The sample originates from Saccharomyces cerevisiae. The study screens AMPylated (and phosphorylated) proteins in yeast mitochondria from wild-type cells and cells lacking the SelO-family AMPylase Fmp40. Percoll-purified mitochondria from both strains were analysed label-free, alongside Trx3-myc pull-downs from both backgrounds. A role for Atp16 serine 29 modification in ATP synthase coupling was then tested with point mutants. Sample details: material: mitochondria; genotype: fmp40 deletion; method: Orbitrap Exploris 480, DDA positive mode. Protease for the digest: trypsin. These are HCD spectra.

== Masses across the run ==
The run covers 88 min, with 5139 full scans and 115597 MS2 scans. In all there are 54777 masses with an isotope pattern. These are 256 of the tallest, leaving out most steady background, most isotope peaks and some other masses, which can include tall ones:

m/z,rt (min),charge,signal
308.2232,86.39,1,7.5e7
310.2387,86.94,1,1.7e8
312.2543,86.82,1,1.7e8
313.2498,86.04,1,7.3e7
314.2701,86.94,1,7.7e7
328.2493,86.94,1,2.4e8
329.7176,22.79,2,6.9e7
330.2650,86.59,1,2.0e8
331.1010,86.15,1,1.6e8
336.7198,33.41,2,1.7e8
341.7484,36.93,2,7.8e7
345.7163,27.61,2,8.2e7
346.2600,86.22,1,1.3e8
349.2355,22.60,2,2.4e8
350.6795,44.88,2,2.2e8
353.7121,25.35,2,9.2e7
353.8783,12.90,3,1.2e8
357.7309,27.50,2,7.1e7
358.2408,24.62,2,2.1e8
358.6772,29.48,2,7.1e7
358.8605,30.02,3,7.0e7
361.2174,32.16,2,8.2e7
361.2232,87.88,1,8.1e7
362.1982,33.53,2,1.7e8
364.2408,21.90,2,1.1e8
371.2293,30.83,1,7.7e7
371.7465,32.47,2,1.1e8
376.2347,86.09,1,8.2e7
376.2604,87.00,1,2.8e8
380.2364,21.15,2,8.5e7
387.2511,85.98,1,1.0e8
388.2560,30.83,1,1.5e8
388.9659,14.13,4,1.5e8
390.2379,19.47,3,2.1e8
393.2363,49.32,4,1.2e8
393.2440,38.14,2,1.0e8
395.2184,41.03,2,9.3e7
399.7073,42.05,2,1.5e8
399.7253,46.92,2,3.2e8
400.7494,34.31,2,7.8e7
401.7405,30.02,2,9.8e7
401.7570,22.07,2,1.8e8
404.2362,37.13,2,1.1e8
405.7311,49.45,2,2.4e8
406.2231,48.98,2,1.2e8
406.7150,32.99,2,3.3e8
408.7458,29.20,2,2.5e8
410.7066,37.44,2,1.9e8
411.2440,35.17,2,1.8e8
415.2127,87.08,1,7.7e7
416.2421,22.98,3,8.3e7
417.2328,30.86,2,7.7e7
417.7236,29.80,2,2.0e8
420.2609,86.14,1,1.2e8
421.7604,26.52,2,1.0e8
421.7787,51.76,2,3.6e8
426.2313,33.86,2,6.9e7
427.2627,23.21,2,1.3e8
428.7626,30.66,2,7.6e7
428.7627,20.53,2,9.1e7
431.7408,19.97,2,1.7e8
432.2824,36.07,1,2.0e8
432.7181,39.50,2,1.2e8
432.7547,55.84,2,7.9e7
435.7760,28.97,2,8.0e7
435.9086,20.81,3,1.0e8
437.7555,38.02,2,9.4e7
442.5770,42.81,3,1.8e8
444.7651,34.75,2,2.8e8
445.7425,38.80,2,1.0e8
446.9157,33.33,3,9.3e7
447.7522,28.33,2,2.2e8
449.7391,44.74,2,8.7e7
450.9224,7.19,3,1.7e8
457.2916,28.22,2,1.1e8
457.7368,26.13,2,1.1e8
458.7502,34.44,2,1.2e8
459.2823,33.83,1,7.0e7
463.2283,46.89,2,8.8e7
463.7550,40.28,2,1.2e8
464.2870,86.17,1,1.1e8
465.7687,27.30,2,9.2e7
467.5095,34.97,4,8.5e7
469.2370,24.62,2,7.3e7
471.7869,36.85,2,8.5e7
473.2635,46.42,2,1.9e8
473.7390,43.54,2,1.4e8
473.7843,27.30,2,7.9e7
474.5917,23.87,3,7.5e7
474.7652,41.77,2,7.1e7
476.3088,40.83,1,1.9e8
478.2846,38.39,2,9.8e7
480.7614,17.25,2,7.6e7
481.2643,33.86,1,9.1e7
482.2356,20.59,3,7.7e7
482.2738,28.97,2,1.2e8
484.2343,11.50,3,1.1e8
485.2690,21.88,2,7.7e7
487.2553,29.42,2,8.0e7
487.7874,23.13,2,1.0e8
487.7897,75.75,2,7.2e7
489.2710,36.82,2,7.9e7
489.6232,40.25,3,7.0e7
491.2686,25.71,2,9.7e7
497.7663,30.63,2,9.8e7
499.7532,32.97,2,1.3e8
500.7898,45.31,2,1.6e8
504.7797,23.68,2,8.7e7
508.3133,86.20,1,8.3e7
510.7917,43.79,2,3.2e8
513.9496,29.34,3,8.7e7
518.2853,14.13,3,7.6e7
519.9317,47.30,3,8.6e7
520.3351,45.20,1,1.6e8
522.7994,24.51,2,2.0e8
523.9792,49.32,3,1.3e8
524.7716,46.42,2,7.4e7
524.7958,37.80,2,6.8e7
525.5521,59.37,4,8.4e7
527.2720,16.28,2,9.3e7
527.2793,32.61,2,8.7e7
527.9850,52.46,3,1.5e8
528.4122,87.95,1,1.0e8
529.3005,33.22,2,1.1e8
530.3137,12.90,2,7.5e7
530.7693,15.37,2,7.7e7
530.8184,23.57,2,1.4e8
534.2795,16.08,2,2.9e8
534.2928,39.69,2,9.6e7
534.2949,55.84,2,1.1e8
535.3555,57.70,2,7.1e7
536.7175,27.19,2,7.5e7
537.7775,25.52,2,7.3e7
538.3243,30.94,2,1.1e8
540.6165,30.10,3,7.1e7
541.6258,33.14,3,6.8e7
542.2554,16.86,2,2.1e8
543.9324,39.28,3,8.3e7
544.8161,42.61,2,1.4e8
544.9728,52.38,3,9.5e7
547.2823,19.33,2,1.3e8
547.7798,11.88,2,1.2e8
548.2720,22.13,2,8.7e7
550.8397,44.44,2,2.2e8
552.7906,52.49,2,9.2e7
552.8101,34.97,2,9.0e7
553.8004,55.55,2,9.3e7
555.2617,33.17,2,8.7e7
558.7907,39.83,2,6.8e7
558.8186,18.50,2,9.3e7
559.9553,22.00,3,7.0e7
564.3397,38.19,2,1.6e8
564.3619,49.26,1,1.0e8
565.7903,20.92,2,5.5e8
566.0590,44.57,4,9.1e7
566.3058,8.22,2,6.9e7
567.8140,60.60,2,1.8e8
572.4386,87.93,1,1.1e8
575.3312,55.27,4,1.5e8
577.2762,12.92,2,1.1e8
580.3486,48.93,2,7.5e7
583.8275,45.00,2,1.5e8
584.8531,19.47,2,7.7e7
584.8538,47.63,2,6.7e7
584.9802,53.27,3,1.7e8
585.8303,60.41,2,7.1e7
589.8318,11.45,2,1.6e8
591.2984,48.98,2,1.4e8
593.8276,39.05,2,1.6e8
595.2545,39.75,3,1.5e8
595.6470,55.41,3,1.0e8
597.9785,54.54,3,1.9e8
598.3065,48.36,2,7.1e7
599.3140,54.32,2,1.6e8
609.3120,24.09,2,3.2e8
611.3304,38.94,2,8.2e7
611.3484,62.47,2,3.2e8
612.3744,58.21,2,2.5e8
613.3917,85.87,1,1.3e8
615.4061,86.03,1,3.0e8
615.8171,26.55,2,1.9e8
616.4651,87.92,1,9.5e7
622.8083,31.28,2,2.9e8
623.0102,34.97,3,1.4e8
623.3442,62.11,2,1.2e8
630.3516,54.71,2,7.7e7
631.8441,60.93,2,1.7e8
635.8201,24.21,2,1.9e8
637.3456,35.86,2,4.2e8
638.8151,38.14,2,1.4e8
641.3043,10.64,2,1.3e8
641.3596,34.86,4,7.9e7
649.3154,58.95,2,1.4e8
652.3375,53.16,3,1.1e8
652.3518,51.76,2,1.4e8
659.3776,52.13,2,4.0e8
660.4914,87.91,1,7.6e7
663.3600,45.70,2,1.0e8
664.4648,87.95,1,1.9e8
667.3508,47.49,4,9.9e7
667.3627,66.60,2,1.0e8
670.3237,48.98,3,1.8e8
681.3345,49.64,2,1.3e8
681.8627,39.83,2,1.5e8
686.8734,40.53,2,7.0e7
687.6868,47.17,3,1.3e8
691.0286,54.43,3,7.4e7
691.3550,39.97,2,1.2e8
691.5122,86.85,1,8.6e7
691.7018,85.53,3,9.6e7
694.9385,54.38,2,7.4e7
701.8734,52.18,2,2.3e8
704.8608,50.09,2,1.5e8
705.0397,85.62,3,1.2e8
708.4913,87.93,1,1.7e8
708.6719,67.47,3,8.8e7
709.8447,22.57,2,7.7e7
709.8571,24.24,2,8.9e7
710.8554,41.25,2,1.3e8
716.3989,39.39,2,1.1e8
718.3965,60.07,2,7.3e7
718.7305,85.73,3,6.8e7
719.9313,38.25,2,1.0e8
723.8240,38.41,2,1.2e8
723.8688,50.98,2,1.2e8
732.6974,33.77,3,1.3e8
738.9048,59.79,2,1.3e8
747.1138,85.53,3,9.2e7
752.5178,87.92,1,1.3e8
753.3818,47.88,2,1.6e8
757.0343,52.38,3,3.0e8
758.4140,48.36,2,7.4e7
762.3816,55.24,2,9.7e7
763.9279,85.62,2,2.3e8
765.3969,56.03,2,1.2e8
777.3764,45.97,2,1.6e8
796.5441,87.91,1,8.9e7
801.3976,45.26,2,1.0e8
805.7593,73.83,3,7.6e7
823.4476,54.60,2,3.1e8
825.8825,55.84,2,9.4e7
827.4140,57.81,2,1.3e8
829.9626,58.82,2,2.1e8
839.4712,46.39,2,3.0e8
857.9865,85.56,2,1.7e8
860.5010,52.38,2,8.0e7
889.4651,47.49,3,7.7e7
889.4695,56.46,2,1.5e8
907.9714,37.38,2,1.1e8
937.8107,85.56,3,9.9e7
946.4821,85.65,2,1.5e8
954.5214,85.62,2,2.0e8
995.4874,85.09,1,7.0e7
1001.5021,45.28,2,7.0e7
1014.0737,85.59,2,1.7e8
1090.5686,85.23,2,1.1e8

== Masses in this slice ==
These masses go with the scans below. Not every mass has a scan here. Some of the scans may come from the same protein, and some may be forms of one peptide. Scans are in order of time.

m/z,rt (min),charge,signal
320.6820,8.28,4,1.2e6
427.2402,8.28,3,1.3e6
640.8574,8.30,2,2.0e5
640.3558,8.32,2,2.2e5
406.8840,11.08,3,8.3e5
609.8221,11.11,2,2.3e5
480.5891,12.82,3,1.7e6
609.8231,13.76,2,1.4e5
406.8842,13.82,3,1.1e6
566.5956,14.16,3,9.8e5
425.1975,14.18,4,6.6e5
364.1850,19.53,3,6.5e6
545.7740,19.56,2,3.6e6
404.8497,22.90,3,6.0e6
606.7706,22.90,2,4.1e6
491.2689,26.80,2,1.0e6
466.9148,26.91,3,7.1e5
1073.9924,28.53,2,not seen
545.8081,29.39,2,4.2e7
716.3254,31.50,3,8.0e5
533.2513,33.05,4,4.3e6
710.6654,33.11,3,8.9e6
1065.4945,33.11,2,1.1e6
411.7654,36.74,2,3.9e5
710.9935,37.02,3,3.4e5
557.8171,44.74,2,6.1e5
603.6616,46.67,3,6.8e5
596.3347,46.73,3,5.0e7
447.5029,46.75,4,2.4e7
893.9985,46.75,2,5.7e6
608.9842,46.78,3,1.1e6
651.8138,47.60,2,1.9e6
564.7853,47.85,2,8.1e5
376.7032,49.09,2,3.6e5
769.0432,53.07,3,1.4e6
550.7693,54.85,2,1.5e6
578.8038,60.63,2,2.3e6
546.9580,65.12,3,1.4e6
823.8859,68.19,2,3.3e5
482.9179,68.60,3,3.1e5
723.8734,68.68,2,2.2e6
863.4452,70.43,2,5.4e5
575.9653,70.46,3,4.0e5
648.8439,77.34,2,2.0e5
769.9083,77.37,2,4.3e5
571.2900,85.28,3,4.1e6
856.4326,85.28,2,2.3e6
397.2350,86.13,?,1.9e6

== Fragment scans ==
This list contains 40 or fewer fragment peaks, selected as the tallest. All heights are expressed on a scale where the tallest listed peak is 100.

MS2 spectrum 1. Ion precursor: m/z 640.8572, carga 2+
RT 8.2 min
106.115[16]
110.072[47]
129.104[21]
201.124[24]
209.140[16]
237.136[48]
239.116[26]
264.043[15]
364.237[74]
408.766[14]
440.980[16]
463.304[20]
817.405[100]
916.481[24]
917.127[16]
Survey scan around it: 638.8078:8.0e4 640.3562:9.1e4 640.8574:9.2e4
Assigned peaks: y7 at 817.405, y8 at 916.481, b3 at 364.237, b4 at 463.304, y1-H2O at 129.104, int HV-CO at 209.140, int HV at 237.136, Imm-H at 110.072
Top candidate: LIHVPKEDNSK picked at isotope +1, probability 60%; alternatively something unlisted, probability 40%
From: ATP-dependent RNA helicase MSS116, mitochondrial (MSS116, P15424), if the peptide is right

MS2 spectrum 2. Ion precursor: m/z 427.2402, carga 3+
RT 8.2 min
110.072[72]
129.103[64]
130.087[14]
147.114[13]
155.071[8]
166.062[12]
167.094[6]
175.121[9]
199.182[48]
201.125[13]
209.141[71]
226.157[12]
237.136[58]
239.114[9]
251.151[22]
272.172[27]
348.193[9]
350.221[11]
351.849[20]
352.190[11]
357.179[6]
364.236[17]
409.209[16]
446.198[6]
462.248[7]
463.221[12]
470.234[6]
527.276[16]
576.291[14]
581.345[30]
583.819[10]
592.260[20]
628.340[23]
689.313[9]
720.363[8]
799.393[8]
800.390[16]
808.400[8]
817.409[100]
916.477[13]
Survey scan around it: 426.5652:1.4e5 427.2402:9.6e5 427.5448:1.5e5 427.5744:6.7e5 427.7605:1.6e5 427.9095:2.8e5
Assigned peaks: y1 at 147.114, y3 at 348.193, y4 at 463.221, y5 at 592.260, y6 at 720.363, y7 at 817.409, y7(2+) at 409.209, y8 at 916.477, y9(2+) at 527.276, y10(2+) at 583.819, b3 at 364.236, y1-H2O at 129.103, y1-NH3 at 130.087, y4-NH3 at 446.198, y7-H2O at 799.393, y7-NH3 at 800.390, a2 at 199.182, int HV-CO at 209.141, int PK at 226.157, int HV at 237.136, int IH at 251.151, int IHV at 350.221, Imm-H at 110.072
Top candidate: LIHVPKEDNSK, probability 99%
From: ATP-dependent RNA helicase MSS116, mitochondrial (MSS116, P15424)

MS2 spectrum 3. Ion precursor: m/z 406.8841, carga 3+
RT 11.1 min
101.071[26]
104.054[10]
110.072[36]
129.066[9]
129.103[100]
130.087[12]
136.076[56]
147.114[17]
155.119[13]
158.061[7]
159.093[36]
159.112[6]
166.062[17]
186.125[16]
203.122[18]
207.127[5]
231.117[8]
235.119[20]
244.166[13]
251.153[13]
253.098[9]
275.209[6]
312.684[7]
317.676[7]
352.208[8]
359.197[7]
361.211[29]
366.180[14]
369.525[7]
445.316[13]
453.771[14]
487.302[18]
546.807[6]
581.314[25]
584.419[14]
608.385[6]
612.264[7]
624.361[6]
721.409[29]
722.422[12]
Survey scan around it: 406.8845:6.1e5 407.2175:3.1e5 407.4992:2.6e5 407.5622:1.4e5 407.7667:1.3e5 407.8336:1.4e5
Assigned peaks: y1 at 147.114, y2 at 275.209, y4 at 445.316, y5 at 608.385, y6 at 722.422, b2 at 251.153, b3 at 366.180, y1-H2O at 129.103, y1-NH3 at 130.087, Imm-M at 104.054, Imm-H at 110.072, Imm-Y at 136.076
Top candidate: IHDMNYGLKK, probability 99%
From: ATP-dependent RNA helicase MSS116, mitochondrial (MSS116, P15424)

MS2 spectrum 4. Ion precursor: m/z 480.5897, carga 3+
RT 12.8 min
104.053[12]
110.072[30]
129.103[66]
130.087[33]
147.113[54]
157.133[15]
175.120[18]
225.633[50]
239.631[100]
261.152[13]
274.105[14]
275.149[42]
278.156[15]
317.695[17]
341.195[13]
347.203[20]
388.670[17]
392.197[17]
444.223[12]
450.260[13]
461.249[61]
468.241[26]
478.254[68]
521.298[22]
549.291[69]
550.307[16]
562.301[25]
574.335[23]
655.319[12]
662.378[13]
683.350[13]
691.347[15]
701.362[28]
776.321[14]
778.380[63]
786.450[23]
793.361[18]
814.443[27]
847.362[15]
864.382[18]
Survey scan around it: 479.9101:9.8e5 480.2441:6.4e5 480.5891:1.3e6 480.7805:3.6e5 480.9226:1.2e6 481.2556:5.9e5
Assigned peaks: y1 at 147.113, y2 at 278.156, y3 at 392.197, y5 at 562.301, y6 at 691.347, y7 at 778.380, b3 at 341.195, b4 at 478.254, b4(2+) at 239.631, b5 at 549.291, b5(2+) at 275.149, b6 at 662.378, b9(2+) at 468.241, y1-H2O at 129.103, y1-NH3 at 130.087, a4 at 450.260, a5 at 521.298, int SEG at 274.105, Imm-M at 104.053, Imm-H at 110.072
Top candidate: RPSHAISEGLNMK, probability 99%
From: Protoheme IX farnesyltransferase, mitochondrial (COX10, P21592)

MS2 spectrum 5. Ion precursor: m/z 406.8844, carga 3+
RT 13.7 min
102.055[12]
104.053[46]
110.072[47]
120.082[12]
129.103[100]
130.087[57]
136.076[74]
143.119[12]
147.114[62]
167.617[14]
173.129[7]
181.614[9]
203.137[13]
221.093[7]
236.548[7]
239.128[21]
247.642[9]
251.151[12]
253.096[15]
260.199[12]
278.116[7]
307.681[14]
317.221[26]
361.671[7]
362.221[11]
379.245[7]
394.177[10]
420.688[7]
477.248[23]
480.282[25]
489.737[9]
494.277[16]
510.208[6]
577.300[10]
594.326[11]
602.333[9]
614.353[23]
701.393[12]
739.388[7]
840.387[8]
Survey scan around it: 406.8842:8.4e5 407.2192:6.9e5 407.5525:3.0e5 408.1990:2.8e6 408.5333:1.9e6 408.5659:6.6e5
Assigned peaks: y1 at 147.114, y2 at 260.199, y3 at 317.221, y4 at 480.282, y5 at 594.326, y7 at 840.387, b3 at 379.245, b4 at 494.277, b4(2+) at 247.642, y1-H2O at 129.103, y1-NH3 at 130.087, y5-NH3 at 577.300, b3-NH3 at 362.221, b3-NH3(2+) at 181.614, b4-NH3 at 477.248, b4-NH3(2+) at 239.128, b6-NH3(2+) at 361.671, int YG at 221.093, int IH at 251.151, int HD at 253.096, int NY at 278.116, Imm-M at 104.053, Imm-H at 110.072, Imm-Y at 136.076
Top candidate: KIHDMNYGLK, probability 99%
From: ATP-dependent RNA helicase MSS116, mitochondrial (MSS116, P15424)

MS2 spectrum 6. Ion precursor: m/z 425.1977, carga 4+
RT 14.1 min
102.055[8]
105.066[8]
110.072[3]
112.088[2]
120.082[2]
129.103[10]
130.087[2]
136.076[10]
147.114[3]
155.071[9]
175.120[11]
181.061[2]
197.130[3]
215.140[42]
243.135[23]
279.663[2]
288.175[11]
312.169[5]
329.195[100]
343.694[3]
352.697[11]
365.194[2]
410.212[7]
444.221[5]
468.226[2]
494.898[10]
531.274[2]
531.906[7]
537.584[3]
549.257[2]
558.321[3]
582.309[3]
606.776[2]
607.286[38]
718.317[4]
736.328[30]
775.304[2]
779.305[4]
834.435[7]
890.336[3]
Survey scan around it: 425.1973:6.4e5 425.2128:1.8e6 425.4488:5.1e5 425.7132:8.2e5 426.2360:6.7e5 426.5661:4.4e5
Assigned peaks: y1 at 175.120, y4(2+) at 288.175, y5(2+) at 352.697, y6(2+) at 410.212, y8(2+) at 549.257, y9(2+) at 606.776, y11(3+) at 494.898, y12(3+) at 537.584, y4-NH3 at 558.321, y4-NH3(2+) at 279.663, y5-H2O(2+) at 343.694, Imm-E at 102.055, Imm-R-NH3 at 112.088, Imm-F at 120.082, Imm-Y at 136.076
Top candidate: SQNRDYDDEPFRR, probability 99%
From: ATP-dependent RNA helicase MSS116, mitochondrial (MSS116, P15424)

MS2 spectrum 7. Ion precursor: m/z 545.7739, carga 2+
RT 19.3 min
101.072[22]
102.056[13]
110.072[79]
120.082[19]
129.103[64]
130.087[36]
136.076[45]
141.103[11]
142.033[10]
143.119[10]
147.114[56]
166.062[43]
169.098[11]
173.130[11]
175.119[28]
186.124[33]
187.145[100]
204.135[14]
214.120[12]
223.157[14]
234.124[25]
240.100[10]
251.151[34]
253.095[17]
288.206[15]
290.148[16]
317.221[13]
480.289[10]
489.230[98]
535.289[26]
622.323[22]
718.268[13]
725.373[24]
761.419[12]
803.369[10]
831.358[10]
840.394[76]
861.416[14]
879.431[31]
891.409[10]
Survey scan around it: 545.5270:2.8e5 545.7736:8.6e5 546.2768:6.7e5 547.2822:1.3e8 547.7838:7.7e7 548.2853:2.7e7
Compared with scan 3, this peptide measures about 128.10 Da lighter. Recurring here: scan 3's b2 and y1. Moved by the same mass: scan 3's y4 to 317.221 (y3 here), y5 to 480.289 (y4 here).
Assigned peaks: y1 at 147.114, y3 at 317.221, y4 at 480.289, y6 at 725.373, y7 at 840.394, y8(2+) at 489.230, b2 at 251.151, b7 at 831.358, y1-H2O at 129.103, y1-NH3 at 130.087, a2 at 223.157, int HD at 253.095, Imm-H at 110.072, Imm-Y at 136.076
Top candidate: IHDMNYGLK, probability 99%
From: ATP-dependent RNA helicase MSS116, mitochondrial (MSS116, P15424)

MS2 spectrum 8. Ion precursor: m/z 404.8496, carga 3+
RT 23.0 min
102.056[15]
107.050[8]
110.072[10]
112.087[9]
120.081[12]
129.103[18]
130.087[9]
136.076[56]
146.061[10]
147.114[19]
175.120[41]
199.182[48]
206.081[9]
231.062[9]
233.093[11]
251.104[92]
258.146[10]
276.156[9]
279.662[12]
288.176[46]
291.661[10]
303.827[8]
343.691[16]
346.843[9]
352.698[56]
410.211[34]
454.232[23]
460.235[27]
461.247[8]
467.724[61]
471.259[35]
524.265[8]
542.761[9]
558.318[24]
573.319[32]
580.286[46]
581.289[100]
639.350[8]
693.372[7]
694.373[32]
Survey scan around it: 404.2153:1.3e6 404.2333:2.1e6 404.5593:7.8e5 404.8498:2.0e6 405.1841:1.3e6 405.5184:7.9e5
Against scan 6, this peptide measures about 485.23 Da lighter. The peaks in common include that scan's y1, y4(2+), y5(2+) and y6(2+).
Assigned peaks: y1 at 175.120, y4(2+) at 288.176, y5(2+) at 352.698, y6(2+) at 410.211, y7(2+) at 467.724, y4-NH3 at 558.318, y4-NH3(2+) at 279.662, y5-H2O(2+) at 343.691, a2 at 251.104, int DD at 231.062, Imm-E at 102.056, Imm-R-NH3 at 112.087, Imm-F at 120.081, Imm-Y at 136.076
Top candidate: DYDDEPFRR, probability 99%
From: ATP-dependent RNA helicase MSS116, mitochondrial (MSS116, P15424)

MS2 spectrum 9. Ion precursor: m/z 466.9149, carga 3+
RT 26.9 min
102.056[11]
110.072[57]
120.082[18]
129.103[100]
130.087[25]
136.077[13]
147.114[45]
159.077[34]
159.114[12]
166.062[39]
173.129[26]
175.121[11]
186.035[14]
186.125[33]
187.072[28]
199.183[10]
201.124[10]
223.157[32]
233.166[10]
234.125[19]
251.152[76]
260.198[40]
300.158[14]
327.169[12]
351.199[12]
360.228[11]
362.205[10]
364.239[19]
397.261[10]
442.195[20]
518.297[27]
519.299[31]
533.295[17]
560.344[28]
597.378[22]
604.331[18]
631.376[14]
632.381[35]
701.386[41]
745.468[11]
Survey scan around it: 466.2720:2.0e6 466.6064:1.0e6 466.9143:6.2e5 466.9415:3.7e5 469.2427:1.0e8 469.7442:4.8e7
Assigned peaks: y1 at 147.114, y2 at 260.198, y3 at 397.261, y5 at 597.378, b2 at 159.077, y1-H2O at 129.103, y1-NH3 at 130.087, b4-H2O at 327.169, b5-H2O at 442.195, int IHL at 364.239, Imm-E at 102.056, Imm-H at 110.072
Top candidate: TGSVDENVSIHLK, probability 90%
From: 2-oxoglutarate dehydrogenase, mitochondrial (KGD1, P20967)

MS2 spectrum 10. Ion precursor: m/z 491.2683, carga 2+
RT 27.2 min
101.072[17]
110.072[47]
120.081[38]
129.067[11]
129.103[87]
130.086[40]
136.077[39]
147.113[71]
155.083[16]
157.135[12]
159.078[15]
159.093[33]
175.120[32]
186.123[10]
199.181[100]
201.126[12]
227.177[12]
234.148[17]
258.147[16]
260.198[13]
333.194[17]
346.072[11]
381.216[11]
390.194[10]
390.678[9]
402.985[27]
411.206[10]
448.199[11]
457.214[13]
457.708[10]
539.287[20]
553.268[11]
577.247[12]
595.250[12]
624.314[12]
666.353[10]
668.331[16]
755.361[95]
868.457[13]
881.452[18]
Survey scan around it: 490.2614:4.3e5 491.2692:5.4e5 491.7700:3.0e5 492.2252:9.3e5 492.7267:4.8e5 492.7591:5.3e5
Assigned peaks: y1 at 147.113, y2 at 234.148, y3 at 381.216, y5 at 539.287, y6 at 668.331, y7 at 755.361, y8 at 868.457, b2 at 227.177, y1-H2O at 129.103, y1-NH3 at 130.086, a2 at 199.181, int GT at 159.078, int IS at 201.126, Imm-F at 120.081
Top candidate: LISEGTFSK, probability 99%
From: 2-oxoglutarate dehydrogenase, mitochondrial (KGD1, P20967)

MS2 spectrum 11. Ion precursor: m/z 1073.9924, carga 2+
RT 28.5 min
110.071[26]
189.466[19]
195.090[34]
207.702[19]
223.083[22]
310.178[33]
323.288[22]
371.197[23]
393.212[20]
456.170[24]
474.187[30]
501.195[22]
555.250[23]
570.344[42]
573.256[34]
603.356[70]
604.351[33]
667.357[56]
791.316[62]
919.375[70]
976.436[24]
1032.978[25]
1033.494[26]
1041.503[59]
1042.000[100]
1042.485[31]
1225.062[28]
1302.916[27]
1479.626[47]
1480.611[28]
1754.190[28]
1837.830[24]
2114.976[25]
Assigned peaks: y2 at 310.178, y5 at 667.357, b2 at 195.090, b7 at 791.316, b8 at 919.375, b13 at 1479.626, y5-CH4SO at 603.356, precursor-CH4SO(2+) at 1041.503, int ETDQ at 474.187, Imm-H at 110.071, precursor-CH4SO(2+) iso1 at 1042.000
Top candidate: HGHNETDQPSFTQPLM[Oxidation]YK picked at isotope +1, probability 90%
From: 2-oxoglutarate dehydrogenase, mitochondrial (KGD1, P20967)

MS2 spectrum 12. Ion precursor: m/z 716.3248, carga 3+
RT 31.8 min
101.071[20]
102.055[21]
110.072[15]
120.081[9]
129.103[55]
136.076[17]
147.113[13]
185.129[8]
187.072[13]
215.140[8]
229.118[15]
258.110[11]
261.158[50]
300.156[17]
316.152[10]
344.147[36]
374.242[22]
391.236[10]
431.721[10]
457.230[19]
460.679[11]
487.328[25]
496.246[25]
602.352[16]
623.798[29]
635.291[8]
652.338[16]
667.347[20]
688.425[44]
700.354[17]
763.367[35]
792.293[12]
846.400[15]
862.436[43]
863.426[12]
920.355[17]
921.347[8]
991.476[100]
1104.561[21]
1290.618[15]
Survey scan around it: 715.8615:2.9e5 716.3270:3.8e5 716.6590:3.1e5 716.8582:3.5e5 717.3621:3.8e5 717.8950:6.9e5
Assigned peaks: y1 at 147.113, y5 at 667.347, b7 at 792.293, b8 at 920.355, b8(2+) at 460.679, y1-H2O at 129.103, Imm-Q at 101.071, Imm-E at 102.055, Imm-H at 110.072, Imm-F at 120.081, Imm-Y at 136.076
Top candidate: HGHN[Deamidated]ETDQPSFTQPLM[Oxidation]YK, probability 55%; alternatively something unlisted, probability 45%
From: 2-oxoglutarate dehydrogenase, mitochondrial (KGD1, P20967), if the peptide is right

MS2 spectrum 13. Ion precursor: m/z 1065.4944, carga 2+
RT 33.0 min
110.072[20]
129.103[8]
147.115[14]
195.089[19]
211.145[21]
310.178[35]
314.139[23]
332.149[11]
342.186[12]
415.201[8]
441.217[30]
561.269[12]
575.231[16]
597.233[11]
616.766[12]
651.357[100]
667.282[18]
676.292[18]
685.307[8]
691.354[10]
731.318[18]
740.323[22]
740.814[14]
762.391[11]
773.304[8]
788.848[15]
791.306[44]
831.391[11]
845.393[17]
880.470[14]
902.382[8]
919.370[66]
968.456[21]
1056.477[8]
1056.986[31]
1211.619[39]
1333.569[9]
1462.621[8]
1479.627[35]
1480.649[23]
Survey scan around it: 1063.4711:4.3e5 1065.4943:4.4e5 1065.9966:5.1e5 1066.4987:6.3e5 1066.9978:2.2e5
Assigned peaks: y1 at 147.115, y2 at 310.178, y3 at 441.217, y5 at 651.357, y7 at 880.470, y10 at 1211.619, y16(2+) at 968.456, b2 at 195.089, b3 at 332.149, b5 at 575.231, b6 at 676.292, b7 at 791.306, b8 at 919.370, b13 at 1479.627, b13(2+) at 740.323, b14(2+) at 788.848, b15(2+) at 845.393, y1-H2O at 129.103, y6-NH3 at 762.391, b3-H2O at 314.139, b7-H2O at 773.304, b11-H2O(2+) at 616.766, b12-H2O at 1333.569, b12-H2O(2+) at 667.282, b13-NH3 at 1462.621, b13-H2O(2+) at 731.318, b16-NH3(2+) at 902.382, precursor-H2O(2+) at 1056.477, precursor-NH3(2+) at 1056.986, int PL at 211.145, int PLM at 342.186, int PSFTQ at 561.269, Imm-H at 110.072
Top candidate: HGHNETDQPSFTQPLMYK, probability 99%
From: 2-oxoglutarate dehydrogenase, mitochondrial (KGD1, P20967)

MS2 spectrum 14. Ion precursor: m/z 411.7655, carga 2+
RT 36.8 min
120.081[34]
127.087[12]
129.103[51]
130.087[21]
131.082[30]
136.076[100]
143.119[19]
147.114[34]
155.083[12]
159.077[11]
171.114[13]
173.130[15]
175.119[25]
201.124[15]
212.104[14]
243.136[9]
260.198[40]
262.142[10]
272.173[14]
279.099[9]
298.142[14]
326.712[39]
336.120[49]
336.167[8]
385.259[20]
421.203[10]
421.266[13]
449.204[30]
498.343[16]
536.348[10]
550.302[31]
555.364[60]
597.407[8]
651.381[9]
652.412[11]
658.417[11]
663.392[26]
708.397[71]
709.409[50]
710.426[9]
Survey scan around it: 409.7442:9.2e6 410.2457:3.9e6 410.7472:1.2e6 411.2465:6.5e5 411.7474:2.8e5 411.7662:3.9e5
Assigned peaks: y1 at 175.119, y2 at 272.173, y3 at 385.259, y4 at 498.343, y5 at 555.364, y6 at 652.412, y6(2+) at 326.712, b2 at 171.114, a2 at 143.119, int GPG at 212.104
Top candidate: LGPGILPR, probability 99%
From: 2-oxoglutarate dehydrogenase, mitochondrial (KGD1, P20967)

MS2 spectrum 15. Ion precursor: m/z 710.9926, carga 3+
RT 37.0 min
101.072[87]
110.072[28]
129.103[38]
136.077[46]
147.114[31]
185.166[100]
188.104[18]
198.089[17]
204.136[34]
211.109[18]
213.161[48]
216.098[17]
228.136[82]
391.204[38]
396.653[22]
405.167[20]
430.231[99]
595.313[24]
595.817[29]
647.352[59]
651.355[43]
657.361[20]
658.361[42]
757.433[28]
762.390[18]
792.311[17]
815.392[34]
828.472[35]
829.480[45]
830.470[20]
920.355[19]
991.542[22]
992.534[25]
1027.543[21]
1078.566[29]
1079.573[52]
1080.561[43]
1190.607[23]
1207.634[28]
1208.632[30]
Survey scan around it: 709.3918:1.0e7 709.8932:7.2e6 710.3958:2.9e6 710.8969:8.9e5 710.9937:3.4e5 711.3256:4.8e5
Relative to scan 13, this peptide measures about 0.98 Da heavier. Shared peaks include that scan's y1 and y5. Moved by the same mass: scan 13's b8 to 920.355.
Assigned peaks: y1 at 147.114, y5 at 651.355, y8 at 1027.543, b7 at 792.311, b7(2+) at 396.653, b8 at 920.355, y1-H2O at 129.103, y6-NH3 at 762.390, Imm-Q at 101.072, Imm-H at 110.072, Imm-Y at 136.077
Top candidate: HGHN[Deamidated]ETDQPSFTQPLMYK, probability 80%; alternatively something unlisted, probability 20%
From: 2-oxoglutarate dehydrogenase, mitochondrial (KGD1, P20967), if the peptide is right

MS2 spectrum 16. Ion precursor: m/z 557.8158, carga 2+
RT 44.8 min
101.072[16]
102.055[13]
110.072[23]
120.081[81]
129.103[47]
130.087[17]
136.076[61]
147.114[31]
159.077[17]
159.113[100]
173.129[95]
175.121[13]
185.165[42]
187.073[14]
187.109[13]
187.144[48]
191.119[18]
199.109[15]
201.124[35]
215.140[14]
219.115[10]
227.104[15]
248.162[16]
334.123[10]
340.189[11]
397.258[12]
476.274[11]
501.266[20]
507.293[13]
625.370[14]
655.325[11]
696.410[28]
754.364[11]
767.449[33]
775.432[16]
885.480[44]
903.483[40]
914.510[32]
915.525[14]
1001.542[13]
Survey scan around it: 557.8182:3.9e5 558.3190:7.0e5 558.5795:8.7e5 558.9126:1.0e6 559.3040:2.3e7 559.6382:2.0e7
Assigned peaks: y1 at 147.114, y3 at 397.258, y5 at 625.370, y6 at 696.410, y7 at 767.449, y8 at 914.510, b2 at 201.124, y1-H2O at 129.103, y1-NH3 at 130.087, y6-NH3(2+) at 340.189, a2 at 173.129, Imm-E at 102.055, Imm-H at 110.072, Imm-F at 120.081
Top candidate: SIFAAVEHIK, probability 90%
From: ATP-dependent RNA helicase MSS116, mitochondrial (MSS116, P15424)

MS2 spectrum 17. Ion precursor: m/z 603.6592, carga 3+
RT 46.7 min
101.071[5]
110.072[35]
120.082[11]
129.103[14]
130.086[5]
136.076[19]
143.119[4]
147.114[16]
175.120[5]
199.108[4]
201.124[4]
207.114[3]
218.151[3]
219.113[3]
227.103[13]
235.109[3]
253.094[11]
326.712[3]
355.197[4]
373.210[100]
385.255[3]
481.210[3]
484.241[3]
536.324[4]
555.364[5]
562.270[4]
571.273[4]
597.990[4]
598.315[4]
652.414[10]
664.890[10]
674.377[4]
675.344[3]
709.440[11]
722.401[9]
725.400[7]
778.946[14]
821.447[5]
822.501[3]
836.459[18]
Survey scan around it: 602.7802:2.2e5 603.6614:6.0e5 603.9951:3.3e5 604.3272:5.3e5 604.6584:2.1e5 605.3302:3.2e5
Against scan 14, this peptide measures about 986.44 Da heavier. Recurring here: scan 14's y1, y3, y5, y6 and y6(2+).
Assigned peaks: y1 at 175.120, y3 at 385.255, y5 at 555.364, y6 at 652.414, y6(2+) at 326.712, y7 at 709.440, y12(2+) at 664.890, y13(2+) at 722.401, y14(2+) at 778.946, y15(2+) at 836.459, b2 at 253.094, b4 at 481.210, precursor-NH3(3+) at 597.990, Imm-H at 110.072
Top candidate: HDLDKEINLGPGILPR + a sodium ion in place of a proton (+21.982 Da) (site open), probability 90%
From: 2-oxoglutarate dehydrogenase, mitochondrial (KGD1, P20967)

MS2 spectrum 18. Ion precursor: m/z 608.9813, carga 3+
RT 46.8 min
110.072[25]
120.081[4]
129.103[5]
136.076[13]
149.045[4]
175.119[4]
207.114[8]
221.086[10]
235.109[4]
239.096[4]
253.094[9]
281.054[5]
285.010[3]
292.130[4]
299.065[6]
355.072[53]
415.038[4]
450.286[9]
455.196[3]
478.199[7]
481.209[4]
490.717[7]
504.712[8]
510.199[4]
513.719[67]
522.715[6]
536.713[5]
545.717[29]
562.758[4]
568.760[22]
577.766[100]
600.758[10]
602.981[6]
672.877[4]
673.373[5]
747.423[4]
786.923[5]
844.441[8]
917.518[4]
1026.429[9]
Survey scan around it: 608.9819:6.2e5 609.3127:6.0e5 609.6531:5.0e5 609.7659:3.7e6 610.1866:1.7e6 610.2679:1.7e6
Assigned peaks: nothing assigned
Top candidate: unidentified

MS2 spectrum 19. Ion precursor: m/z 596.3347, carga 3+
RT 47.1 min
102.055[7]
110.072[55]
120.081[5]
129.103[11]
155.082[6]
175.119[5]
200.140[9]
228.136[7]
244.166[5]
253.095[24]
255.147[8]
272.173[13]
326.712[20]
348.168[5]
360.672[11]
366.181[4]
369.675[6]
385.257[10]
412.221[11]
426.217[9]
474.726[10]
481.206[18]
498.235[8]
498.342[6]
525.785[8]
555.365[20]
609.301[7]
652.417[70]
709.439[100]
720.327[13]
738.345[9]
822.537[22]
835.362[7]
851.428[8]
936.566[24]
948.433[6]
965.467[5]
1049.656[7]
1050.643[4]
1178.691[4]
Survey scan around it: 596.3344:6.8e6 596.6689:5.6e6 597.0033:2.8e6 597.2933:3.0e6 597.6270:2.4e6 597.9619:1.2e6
Compared with scan 17, this peptide measures about 21.97 Da lighter. Recurring here: scan 17's b2, b4, y1, y3, y5, y6, y6(2+) and y7.
Assigned peaks: y1 at 175.119, y2 at 272.173, y3 at 385.257, y4 at 498.342, y5 at 555.365, y6 at 652.417, y6(2+) at 326.712, y7 at 709.439, y9 at 936.566, y10 at 1049.656, y11 at 1178.691, b2 at 253.095, b3 at 366.181, b4 at 481.206, b5 at 609.301, b6 at 738.345, b6(2+) at 369.675, b7 at 851.428, b7(2+) at 426.217, b8 at 965.467, y2-NH3 at 255.147, b3-H2O at 348.168, b6-H2O at 720.327, b6-H2O(2+) at 360.672, b8-NH3(2+) at 474.726, int GP at 155.082, int IN-CO at 200.140, int IN at 228.136, Imm-E at 102.055, Imm-H at 110.072
Top candidate: HDLDKEINLGPGILPR, probability 99%
From: 2-oxoglutarate dehydrogenase, mitochondrial (KGD1, P20967)

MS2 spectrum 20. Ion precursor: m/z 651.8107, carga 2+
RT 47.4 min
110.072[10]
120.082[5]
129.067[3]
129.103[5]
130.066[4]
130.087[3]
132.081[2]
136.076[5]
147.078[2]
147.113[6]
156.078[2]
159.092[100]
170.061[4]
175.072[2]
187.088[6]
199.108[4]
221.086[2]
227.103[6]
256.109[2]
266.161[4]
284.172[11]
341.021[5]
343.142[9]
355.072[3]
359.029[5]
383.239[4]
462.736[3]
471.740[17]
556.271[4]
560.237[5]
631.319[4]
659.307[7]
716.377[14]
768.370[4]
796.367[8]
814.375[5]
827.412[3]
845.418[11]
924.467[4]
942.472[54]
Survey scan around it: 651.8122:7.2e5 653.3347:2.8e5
Assigned peaks: y1 at 147.113, y2 at 284.172, y3 at 383.239, y6 at 716.377, y7 at 845.418, y8 at 942.472, y8(2+) at 471.740, b2 at 175.072, y1-H2O at 129.103, y1-NH3 at 130.087, y2-H2O at 266.161, y7-H2O at 827.412, y8-H2O at 924.467, y8-H2O(2+) at 462.736, y9-NH3(2+) at 556.271, b3-H2O at 343.142, a2 at 147.078, int PE-CO at 199.108, int PE at 227.103, int PEGFE at 560.237, int PEGFEV at 659.307, Imm-H at 110.072, Imm-F at 120.082, Imm-W at 159.092
Top candidate: SSWPEGFEVHK, probability 99%
From: 2-oxoglutarate dehydrogenase, mitochondrial (KGD1, P20967)

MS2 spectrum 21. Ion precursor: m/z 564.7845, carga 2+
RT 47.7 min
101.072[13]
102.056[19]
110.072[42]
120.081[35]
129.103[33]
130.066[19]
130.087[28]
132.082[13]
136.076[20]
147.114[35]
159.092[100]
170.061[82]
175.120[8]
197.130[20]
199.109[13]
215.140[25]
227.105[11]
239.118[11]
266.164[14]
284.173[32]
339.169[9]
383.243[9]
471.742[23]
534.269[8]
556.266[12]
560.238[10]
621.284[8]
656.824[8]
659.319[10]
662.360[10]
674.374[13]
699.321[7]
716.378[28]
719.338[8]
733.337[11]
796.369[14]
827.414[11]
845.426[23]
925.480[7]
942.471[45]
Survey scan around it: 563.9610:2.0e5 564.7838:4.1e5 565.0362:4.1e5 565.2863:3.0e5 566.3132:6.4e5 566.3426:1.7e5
Relative to scan 20, this peptide measures about 174.05 Da lighter. Recurring here: that scan's y1, y2, y3, y6, y7, y8 and y8(2+).
Assigned peaks: y1 at 147.114, y2 at 284.173, y3 at 383.243, y6 at 716.378, y7 at 845.426, y8 at 942.471, y8(2+) at 471.742, y1-H2O at 129.103, y1-NH3 at 130.087, y2-H2O at 266.164, y7-H2O at 827.414, precursor-NH3(2+) at 556.266, int PE-CO at 199.109, int PE at 227.105, int PEGFE at 560.238, Imm-E at 102.056, Imm-H at 110.072, Imm-F at 120.081, Imm-W at 159.092
Top candidate: WPEGFEVHK, probability 90%
From: 2-oxoglutarate dehydrogenase, mitochondrial (KGD1, P20967)

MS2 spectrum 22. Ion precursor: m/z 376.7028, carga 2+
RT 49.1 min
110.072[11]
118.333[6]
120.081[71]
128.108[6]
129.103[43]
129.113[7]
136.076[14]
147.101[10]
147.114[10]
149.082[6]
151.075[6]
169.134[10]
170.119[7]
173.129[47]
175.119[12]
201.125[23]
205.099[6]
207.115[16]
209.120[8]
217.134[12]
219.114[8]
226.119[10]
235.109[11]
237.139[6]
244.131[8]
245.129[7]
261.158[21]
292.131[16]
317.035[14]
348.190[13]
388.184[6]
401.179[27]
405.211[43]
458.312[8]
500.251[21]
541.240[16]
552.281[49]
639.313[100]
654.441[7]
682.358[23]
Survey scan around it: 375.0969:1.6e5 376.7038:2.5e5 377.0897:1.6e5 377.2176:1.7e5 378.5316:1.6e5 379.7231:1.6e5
Assigned peaks: y1 at 147.114, y2 at 261.158, y5 at 552.281, y6 at 639.313, b2 at 201.125, b3 at 348.190, b4 at 405.211, y1-H2O at 129.103, y2-NH3 at 244.131, y4-NH3 at 388.184, a2 at 173.129, int FG at 205.099, int SF-CO at 207.115, int SF at 235.109, int SFG at 292.131, Imm-F at 120.081
Top candidate: ISFGSNK, probability 99%
From: 2-oxoglutarate dehydrogenase, mitochondrial (KGD1, P20967)

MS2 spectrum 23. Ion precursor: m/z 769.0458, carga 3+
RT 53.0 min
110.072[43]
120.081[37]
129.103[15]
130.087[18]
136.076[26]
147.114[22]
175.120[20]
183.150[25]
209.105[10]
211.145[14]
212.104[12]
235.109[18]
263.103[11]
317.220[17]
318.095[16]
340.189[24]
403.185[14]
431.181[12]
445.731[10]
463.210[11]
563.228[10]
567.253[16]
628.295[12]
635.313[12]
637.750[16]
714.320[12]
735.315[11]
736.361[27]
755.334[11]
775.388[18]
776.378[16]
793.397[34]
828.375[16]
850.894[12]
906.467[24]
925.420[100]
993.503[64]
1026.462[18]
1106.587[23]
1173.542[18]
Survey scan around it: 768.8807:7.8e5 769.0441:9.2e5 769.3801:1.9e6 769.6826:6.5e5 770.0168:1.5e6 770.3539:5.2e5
Assigned peaks: y1 at 175.120, y5 at 567.253, y6 at 714.320, y7 at 828.375, y8 at 925.420, y8(2+) at 463.210, y9 at 1026.462, y10 at 1173.542, b7 at 793.397, b8(2+) at 445.731, b7-H2O at 775.388, b7-NH3 at 776.378, int PI-CO at 183.150, int PI at 211.145, int PN at 212.104, int PIE at 340.189, Imm-H at 110.072, Imm-F at 120.081, Imm-Y at 136.076
Top candidate: QQHINTAPIEFTPNFGYGDR, probability 90%
From: Protoheme IX farnesyltransferase, mitochondrial (COX10, P21592)

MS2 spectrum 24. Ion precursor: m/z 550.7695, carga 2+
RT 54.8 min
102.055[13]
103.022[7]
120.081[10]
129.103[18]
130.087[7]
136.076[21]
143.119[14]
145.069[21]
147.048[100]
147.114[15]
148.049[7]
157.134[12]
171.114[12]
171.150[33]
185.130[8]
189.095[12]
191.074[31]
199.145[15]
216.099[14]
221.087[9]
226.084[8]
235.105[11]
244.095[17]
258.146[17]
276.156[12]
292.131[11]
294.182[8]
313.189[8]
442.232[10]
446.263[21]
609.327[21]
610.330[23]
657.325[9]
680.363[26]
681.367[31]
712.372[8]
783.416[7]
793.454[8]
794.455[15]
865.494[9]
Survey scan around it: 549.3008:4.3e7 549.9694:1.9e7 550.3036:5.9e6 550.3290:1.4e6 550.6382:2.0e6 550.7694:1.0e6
Assigned peaks: y1 at 147.114, y2 at 294.182, y5 at 657.325, b2 at 244.095, y1-H2O at 129.103, y1-NH3 at 130.087, b2-H2O at 226.084, a2 at 216.099, Imm-E at 102.055, Imm-F at 120.081
Top candidate: NESIFSEFK, probability 75%; alternatively something unlisted, probability 25%
From: 2-oxoglutarate dehydrogenase, mitochondrial (KGD1, P20967), if the peptide is right

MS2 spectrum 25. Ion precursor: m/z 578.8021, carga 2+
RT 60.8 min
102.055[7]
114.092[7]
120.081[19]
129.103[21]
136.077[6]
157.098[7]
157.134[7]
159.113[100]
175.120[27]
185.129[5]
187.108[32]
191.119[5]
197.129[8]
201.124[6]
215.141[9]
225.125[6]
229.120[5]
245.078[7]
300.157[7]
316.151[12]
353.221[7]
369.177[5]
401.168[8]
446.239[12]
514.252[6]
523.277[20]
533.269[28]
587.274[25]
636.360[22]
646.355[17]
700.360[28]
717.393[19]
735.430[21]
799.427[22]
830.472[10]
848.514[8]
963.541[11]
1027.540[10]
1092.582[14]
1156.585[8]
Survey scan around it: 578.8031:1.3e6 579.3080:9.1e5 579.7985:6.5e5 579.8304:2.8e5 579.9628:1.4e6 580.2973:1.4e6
Assigned peaks: y1 at 175.120, y5 at 587.274, y6 at 700.360, y7 at 799.427, y9 at 1027.540, b2 at 245.078, y5-CH4SO at 523.277, y6-CH4SO at 636.360, y7-CH4SO at 735.430, y8-CH4SO at 848.514, y9-CH4SO at 963.541, a1 at 102.055, precursor at 1156.585
Top candidate: EDIVLGM[Oxidation]AHR, probability 90%
From: 2-oxoglutarate dehydrogenase, mitochondrial (KGD1, P20967)

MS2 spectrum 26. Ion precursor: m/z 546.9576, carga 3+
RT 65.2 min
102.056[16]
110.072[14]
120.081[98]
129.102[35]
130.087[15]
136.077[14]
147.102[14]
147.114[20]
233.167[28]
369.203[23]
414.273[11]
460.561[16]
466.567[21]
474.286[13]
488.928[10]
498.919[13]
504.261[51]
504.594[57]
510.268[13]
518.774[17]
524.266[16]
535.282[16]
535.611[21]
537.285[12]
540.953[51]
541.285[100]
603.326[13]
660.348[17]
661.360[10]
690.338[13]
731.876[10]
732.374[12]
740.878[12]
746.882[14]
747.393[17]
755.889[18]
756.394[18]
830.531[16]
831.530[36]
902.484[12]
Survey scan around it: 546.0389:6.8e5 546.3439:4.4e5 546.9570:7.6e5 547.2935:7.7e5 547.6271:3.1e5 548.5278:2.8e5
Assigned peaks: nothing assigned
Top candidate: unknown

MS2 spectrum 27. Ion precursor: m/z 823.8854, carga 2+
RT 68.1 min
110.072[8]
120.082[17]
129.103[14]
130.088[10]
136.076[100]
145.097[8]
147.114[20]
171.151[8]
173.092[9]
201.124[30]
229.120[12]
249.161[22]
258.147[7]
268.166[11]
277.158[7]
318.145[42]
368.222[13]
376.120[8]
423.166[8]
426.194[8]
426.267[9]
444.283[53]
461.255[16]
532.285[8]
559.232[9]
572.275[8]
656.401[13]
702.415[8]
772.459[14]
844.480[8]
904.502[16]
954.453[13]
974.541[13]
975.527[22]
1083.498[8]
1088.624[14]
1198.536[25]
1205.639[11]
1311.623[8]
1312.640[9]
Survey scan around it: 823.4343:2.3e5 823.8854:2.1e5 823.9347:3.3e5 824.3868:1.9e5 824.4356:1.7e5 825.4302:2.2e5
Assigned peaks: y1 at 147.114, y3 at 461.255, y4 at 532.285, y7 at 954.453, y8 at 1083.498, y9 at 1198.536, y10 at 1311.623, b2 at 173.092, y1-H2O at 129.103, y1-NH3 at 130.088, y2-NH3 at 258.147, b3-H2O at 318.145, a2 at 145.097, int ID-CO at 201.124, int ID at 229.120, int YI-CO at 249.161, int YI at 277.158, int DEM at 376.120, Imm-Y at 136.076
Top candidate: ATYIDEMYQAWQK, probability 99%
From: 2-oxoglutarate dehydrogenase, mitochondrial (KGD1, P20967)

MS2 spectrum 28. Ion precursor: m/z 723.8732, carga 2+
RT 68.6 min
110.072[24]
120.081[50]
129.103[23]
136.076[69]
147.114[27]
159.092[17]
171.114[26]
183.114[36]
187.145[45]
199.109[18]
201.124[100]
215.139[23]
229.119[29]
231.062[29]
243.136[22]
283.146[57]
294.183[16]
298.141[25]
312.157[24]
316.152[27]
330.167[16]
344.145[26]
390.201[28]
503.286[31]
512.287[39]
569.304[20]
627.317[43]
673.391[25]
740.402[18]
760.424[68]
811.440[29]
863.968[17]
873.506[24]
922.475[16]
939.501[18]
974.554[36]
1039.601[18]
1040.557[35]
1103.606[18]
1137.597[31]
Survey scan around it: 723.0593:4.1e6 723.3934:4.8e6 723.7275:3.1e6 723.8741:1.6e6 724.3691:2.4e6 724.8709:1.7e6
Assigned peaks: y1 at 147.114, y3 at 390.201, y4 at 503.286, y6 at 673.391, y7 at 760.424, y8 at 873.506, y9 at 974.554, y10 at 1103.606, b2 at 231.062, b3 at 344.145, y1-H2O at 129.103, a3 at 316.152
Top candidate: DDLETISGILNEK, probability 99%
From: ATP-dependent RNA helicase MSS116, mitochondrial (MSS116, P15424)

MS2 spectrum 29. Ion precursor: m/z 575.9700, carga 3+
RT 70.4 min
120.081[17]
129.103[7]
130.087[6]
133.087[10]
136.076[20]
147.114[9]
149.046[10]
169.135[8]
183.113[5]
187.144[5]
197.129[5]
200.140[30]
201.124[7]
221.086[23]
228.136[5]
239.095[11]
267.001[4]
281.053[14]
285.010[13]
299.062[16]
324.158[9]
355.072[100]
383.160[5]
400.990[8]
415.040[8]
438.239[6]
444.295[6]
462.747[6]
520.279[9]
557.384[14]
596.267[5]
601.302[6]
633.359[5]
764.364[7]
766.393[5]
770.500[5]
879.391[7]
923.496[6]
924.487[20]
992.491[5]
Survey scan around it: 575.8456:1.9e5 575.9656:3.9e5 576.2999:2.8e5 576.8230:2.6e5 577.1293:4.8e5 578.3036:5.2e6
Assigned peaks: y1 at 147.114, y4 at 438.239, y5 at 601.302, y6 at 764.364, y7 at 879.391, b2 at 197.129, b5 at 520.279, b6 at 633.359, y1-H2O at 129.103, y1-NH3 at 130.087, a2 at 169.135, int PPE at 324.158, Imm-F at 120.081, Imm-Y at 136.076
Top candidate: PVPPELTLDYYGFSK, probability 90%
From: 2-oxoglutarate dehydrogenase, mitochondrial (KGD1, P20967)

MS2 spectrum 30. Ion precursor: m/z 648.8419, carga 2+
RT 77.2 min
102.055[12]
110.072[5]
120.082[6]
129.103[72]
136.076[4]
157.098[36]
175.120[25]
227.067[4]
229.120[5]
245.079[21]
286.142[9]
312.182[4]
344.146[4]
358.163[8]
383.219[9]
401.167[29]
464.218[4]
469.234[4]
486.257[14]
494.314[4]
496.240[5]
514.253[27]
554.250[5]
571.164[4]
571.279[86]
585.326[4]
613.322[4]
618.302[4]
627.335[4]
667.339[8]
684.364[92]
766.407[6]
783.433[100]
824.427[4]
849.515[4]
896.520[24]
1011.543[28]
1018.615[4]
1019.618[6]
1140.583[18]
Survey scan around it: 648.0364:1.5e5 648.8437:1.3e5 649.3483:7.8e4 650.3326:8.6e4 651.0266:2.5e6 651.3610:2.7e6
Assigned peaks: y1 at 175.120, y2 at 312.182, y3 at 383.219, y5 at 571.279, y6 at 684.364, y8 at 896.520, y9 at 1011.543, y10 at 1140.583, b2 at 157.098, b3 at 286.142, b4 at 401.167, b5 at 514.253, b6 at 613.322, b8 at 783.433, y5-NH3 at 554.250, y6-NH3 at 667.339, y7-NH3 at 766.407, b5-H2O at 496.240, a2 at 129.103, a5 at 486.257, a6 at 585.326, int ED-H2O at 227.067, int VE at 229.120, int ED at 245.079, int VED at 344.146, int EDI at 358.163, Imm-E at 102.055, Imm-H at 110.072
Top candidate: GVEDIVLGMAHR, probability 99%
From: 2-oxoglutarate dehydrogenase, mitochondrial (KGD1, P20967)

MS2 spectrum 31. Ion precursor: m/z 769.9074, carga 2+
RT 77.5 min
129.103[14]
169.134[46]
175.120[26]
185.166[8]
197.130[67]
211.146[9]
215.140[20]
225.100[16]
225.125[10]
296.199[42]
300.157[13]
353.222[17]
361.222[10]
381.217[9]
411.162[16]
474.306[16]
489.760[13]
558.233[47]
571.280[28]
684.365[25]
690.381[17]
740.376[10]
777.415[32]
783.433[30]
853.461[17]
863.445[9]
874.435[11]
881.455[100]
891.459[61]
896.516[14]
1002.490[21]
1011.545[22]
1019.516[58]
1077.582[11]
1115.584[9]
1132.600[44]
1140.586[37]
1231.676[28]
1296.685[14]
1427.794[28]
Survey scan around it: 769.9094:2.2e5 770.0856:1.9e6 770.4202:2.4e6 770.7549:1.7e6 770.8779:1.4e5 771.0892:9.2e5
Compared with scan 30, this peptide measures about 242.13 Da heavier. The two peak together, so the shorter may have broken off the longer in the ion source. Recurring here: that scan's y1, y5, y6, y8, y9 and y10.
Assigned peaks: y1 at 175.120, y5 at 571.280, y6 at 684.365, y7 at 783.433, y8 at 896.516, y9 at 1011.545, y10 at 1140.586, y12 at 1296.685, b3 at 300.157, b2-H2O at 225.125, b4-H2O at 381.217, a2 at 215.140
Top candidate: ELGVEDIVLGMAHR, probability 99%
From: 2-oxoglutarate dehydrogenase, mitochondrial (KGD1, P20967)

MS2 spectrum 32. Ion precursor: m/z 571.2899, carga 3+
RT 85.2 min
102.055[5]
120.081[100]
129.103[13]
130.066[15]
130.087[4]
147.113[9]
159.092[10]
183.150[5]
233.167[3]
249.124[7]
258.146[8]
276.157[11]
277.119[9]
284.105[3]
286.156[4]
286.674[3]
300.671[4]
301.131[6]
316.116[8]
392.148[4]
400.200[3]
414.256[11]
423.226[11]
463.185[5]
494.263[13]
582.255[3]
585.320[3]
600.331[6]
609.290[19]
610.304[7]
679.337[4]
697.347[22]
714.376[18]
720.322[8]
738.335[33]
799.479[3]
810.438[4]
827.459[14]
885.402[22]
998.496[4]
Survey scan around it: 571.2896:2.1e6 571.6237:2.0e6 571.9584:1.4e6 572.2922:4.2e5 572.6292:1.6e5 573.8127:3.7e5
Assigned peaks: y1 at 147.113, y2 at 276.157, y3 at 423.226, y4 at 494.263, y5 at 609.290, y6 at 738.335, y7 at 885.402, y8 at 998.496, b3 at 414.256, b4 at 600.331, b4(2+) at 300.671, b5 at 714.376, b6 at 827.459, y1-H2O at 129.103, y1-NH3 at 130.087, y2-H2O at 258.146, y6-H2O at 720.322, b5-NH3 at 697.347, b6-NH3 at 810.438, int FE-CO at 249.124, int FE at 277.119, int WV at 286.156, int WN at 301.131, int EDA at 316.116, int FED at 392.148, int VWN at 400.200, int FEDA at 463.185, Imm-E at 102.055, Imm-F at 120.081, Imm-W at 159.092
Top candidate: KWVWNLFEDAFEK, probability 99%
From: 2-oxoglutarate dehydrogenase, mitochondrial (KGD1, P20967)

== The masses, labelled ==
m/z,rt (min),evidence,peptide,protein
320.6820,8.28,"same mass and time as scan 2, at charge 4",LIHVPKEDNSK,MSS116
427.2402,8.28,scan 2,LIHVPKEDNSK,MSS116
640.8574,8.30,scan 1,LIHVPKEDNSK picked at isotope +1 (uncertain),"MSS116, if the peptide is right"
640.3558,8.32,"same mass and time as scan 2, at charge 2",LIHVPKEDNSK,MSS116
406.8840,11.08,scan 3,IHDMNYGLKK,MSS116
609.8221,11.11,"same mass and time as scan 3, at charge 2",IHDMNYGLKK,MSS116
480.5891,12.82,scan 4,RPSHAISEGLNMK,COX10
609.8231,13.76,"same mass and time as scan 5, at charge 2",KIHDMNYGLK,MSS116
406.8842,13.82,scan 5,KIHDMNYGLK,MSS116
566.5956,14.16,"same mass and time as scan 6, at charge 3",SQNRDYDDEPFRR,MSS116
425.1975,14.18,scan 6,SQNRDYDDEPFRR,MSS116
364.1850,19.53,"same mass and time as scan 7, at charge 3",IHDMNYGLK,MSS116
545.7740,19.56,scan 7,IHDMNYGLK,MSS116
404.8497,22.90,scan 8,DYDDEPFRR,MSS116
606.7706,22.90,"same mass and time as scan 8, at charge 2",DYDDEPFRR,MSS116
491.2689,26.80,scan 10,LISEGTFSK,KGD1
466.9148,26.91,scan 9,TGSVDENVSIHLK,KGD1
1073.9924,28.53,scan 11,HGHNETDQPSFTQPLM[Oxidation]YK picked at isotope +1,KGD1
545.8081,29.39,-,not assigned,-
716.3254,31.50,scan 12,HGHN[Deamidated]ETDQPSFTQPLM[Oxidation]YK (uncertain),"KGD1, if the peptide is right"
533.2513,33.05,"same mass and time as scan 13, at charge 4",HGHNETDQPSFTQPLMYK,KGD1
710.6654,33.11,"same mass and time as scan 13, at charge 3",HGHNETDQPSFTQPLMYK,KGD1
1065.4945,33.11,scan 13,HGHNETDQPSFTQPLMYK,KGD1
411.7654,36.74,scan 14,LGPGILPR,KGD1
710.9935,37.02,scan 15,HGHN[Deamidated]ETDQPSFTQPLMYK (uncertain),"KGD1, if the peptide is right"
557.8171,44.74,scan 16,SIFAAVEHIK,MSS116
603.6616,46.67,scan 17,"HDLDKEINLGPGILPR plus a sodium ion in place of a proton (+21.982 Da), site not determined",KGD1
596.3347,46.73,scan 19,HDLDKEINLGPGILPR,KGD1
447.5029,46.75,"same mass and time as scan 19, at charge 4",HDLDKEINLGPGILPR,KGD1
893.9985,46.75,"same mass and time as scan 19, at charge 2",HDLDKEINLGPGILPR,KGD1
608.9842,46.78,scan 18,not assigned,-
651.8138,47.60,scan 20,SSWPEGFEVHK,KGD1
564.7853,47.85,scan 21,WPEGFEVHK,KGD1
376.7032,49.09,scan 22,ISFGSNK,KGD1
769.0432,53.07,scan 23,QQHINTAPIEFTPNFGYGDR,COX10
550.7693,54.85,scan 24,NESIFSEFK (uncertain),"KGD1, if the peptide is right"
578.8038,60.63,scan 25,EDIVLGM[Oxidation]AHR,KGD1
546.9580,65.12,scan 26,not assigned,-
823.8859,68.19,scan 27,ATYIDEMYQAWQK,KGD1
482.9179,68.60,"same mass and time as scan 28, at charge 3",DDLETISGILNEK,MSS116
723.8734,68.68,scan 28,DDLETISGILNEK,MSS116
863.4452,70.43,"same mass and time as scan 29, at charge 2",PVPPELTLDYYGFSK,KGD1
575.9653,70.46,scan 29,PVPPELTLDYYGFSK,KGD1
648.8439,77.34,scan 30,GVEDIVLGMAHR,KGD1
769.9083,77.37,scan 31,ELGVEDIVLGMAHR,KGD1
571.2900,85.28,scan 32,KWVWNLFEDAFEK,KGD1
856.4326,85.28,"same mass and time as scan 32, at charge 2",KWVWNLFEDAFEK,KGD1
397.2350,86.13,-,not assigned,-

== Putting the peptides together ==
- Scans 2, 3, 5, 6, 7, 8, 16 and 28: 8 peptides of ATP-dependent RNA helicase MSS116, mitochondrial (MSS116, P15424). These scans cover residues 90-100, 202-212, 279-291, 355-364 and 627-639 of its 664 residues. Scan 1 may belong here too.
- Scans 4 and 23: 2 peptides of Protoheme IX farnesyltransferase, mitochondrial (COX10, P21592). These scans cover residues 54-73 and 127-139 of its 462 residues.
- Scans 9, 10, 11, 13, 14, 17, 19, 20, 21, 22, 25, 27, 29, 30, 31 and 32: 14 peptides of 2-oxoglutarate dehydrogenase, mitochondrial (KGD1, P20967). These scans cover residues 50-62, 112-124, 147-153, 156-186, 293-306, 506-523, 539-547, 555-567 and 617-627 of its 1014 residues. Scans 12, 15 and 24 may belong here too.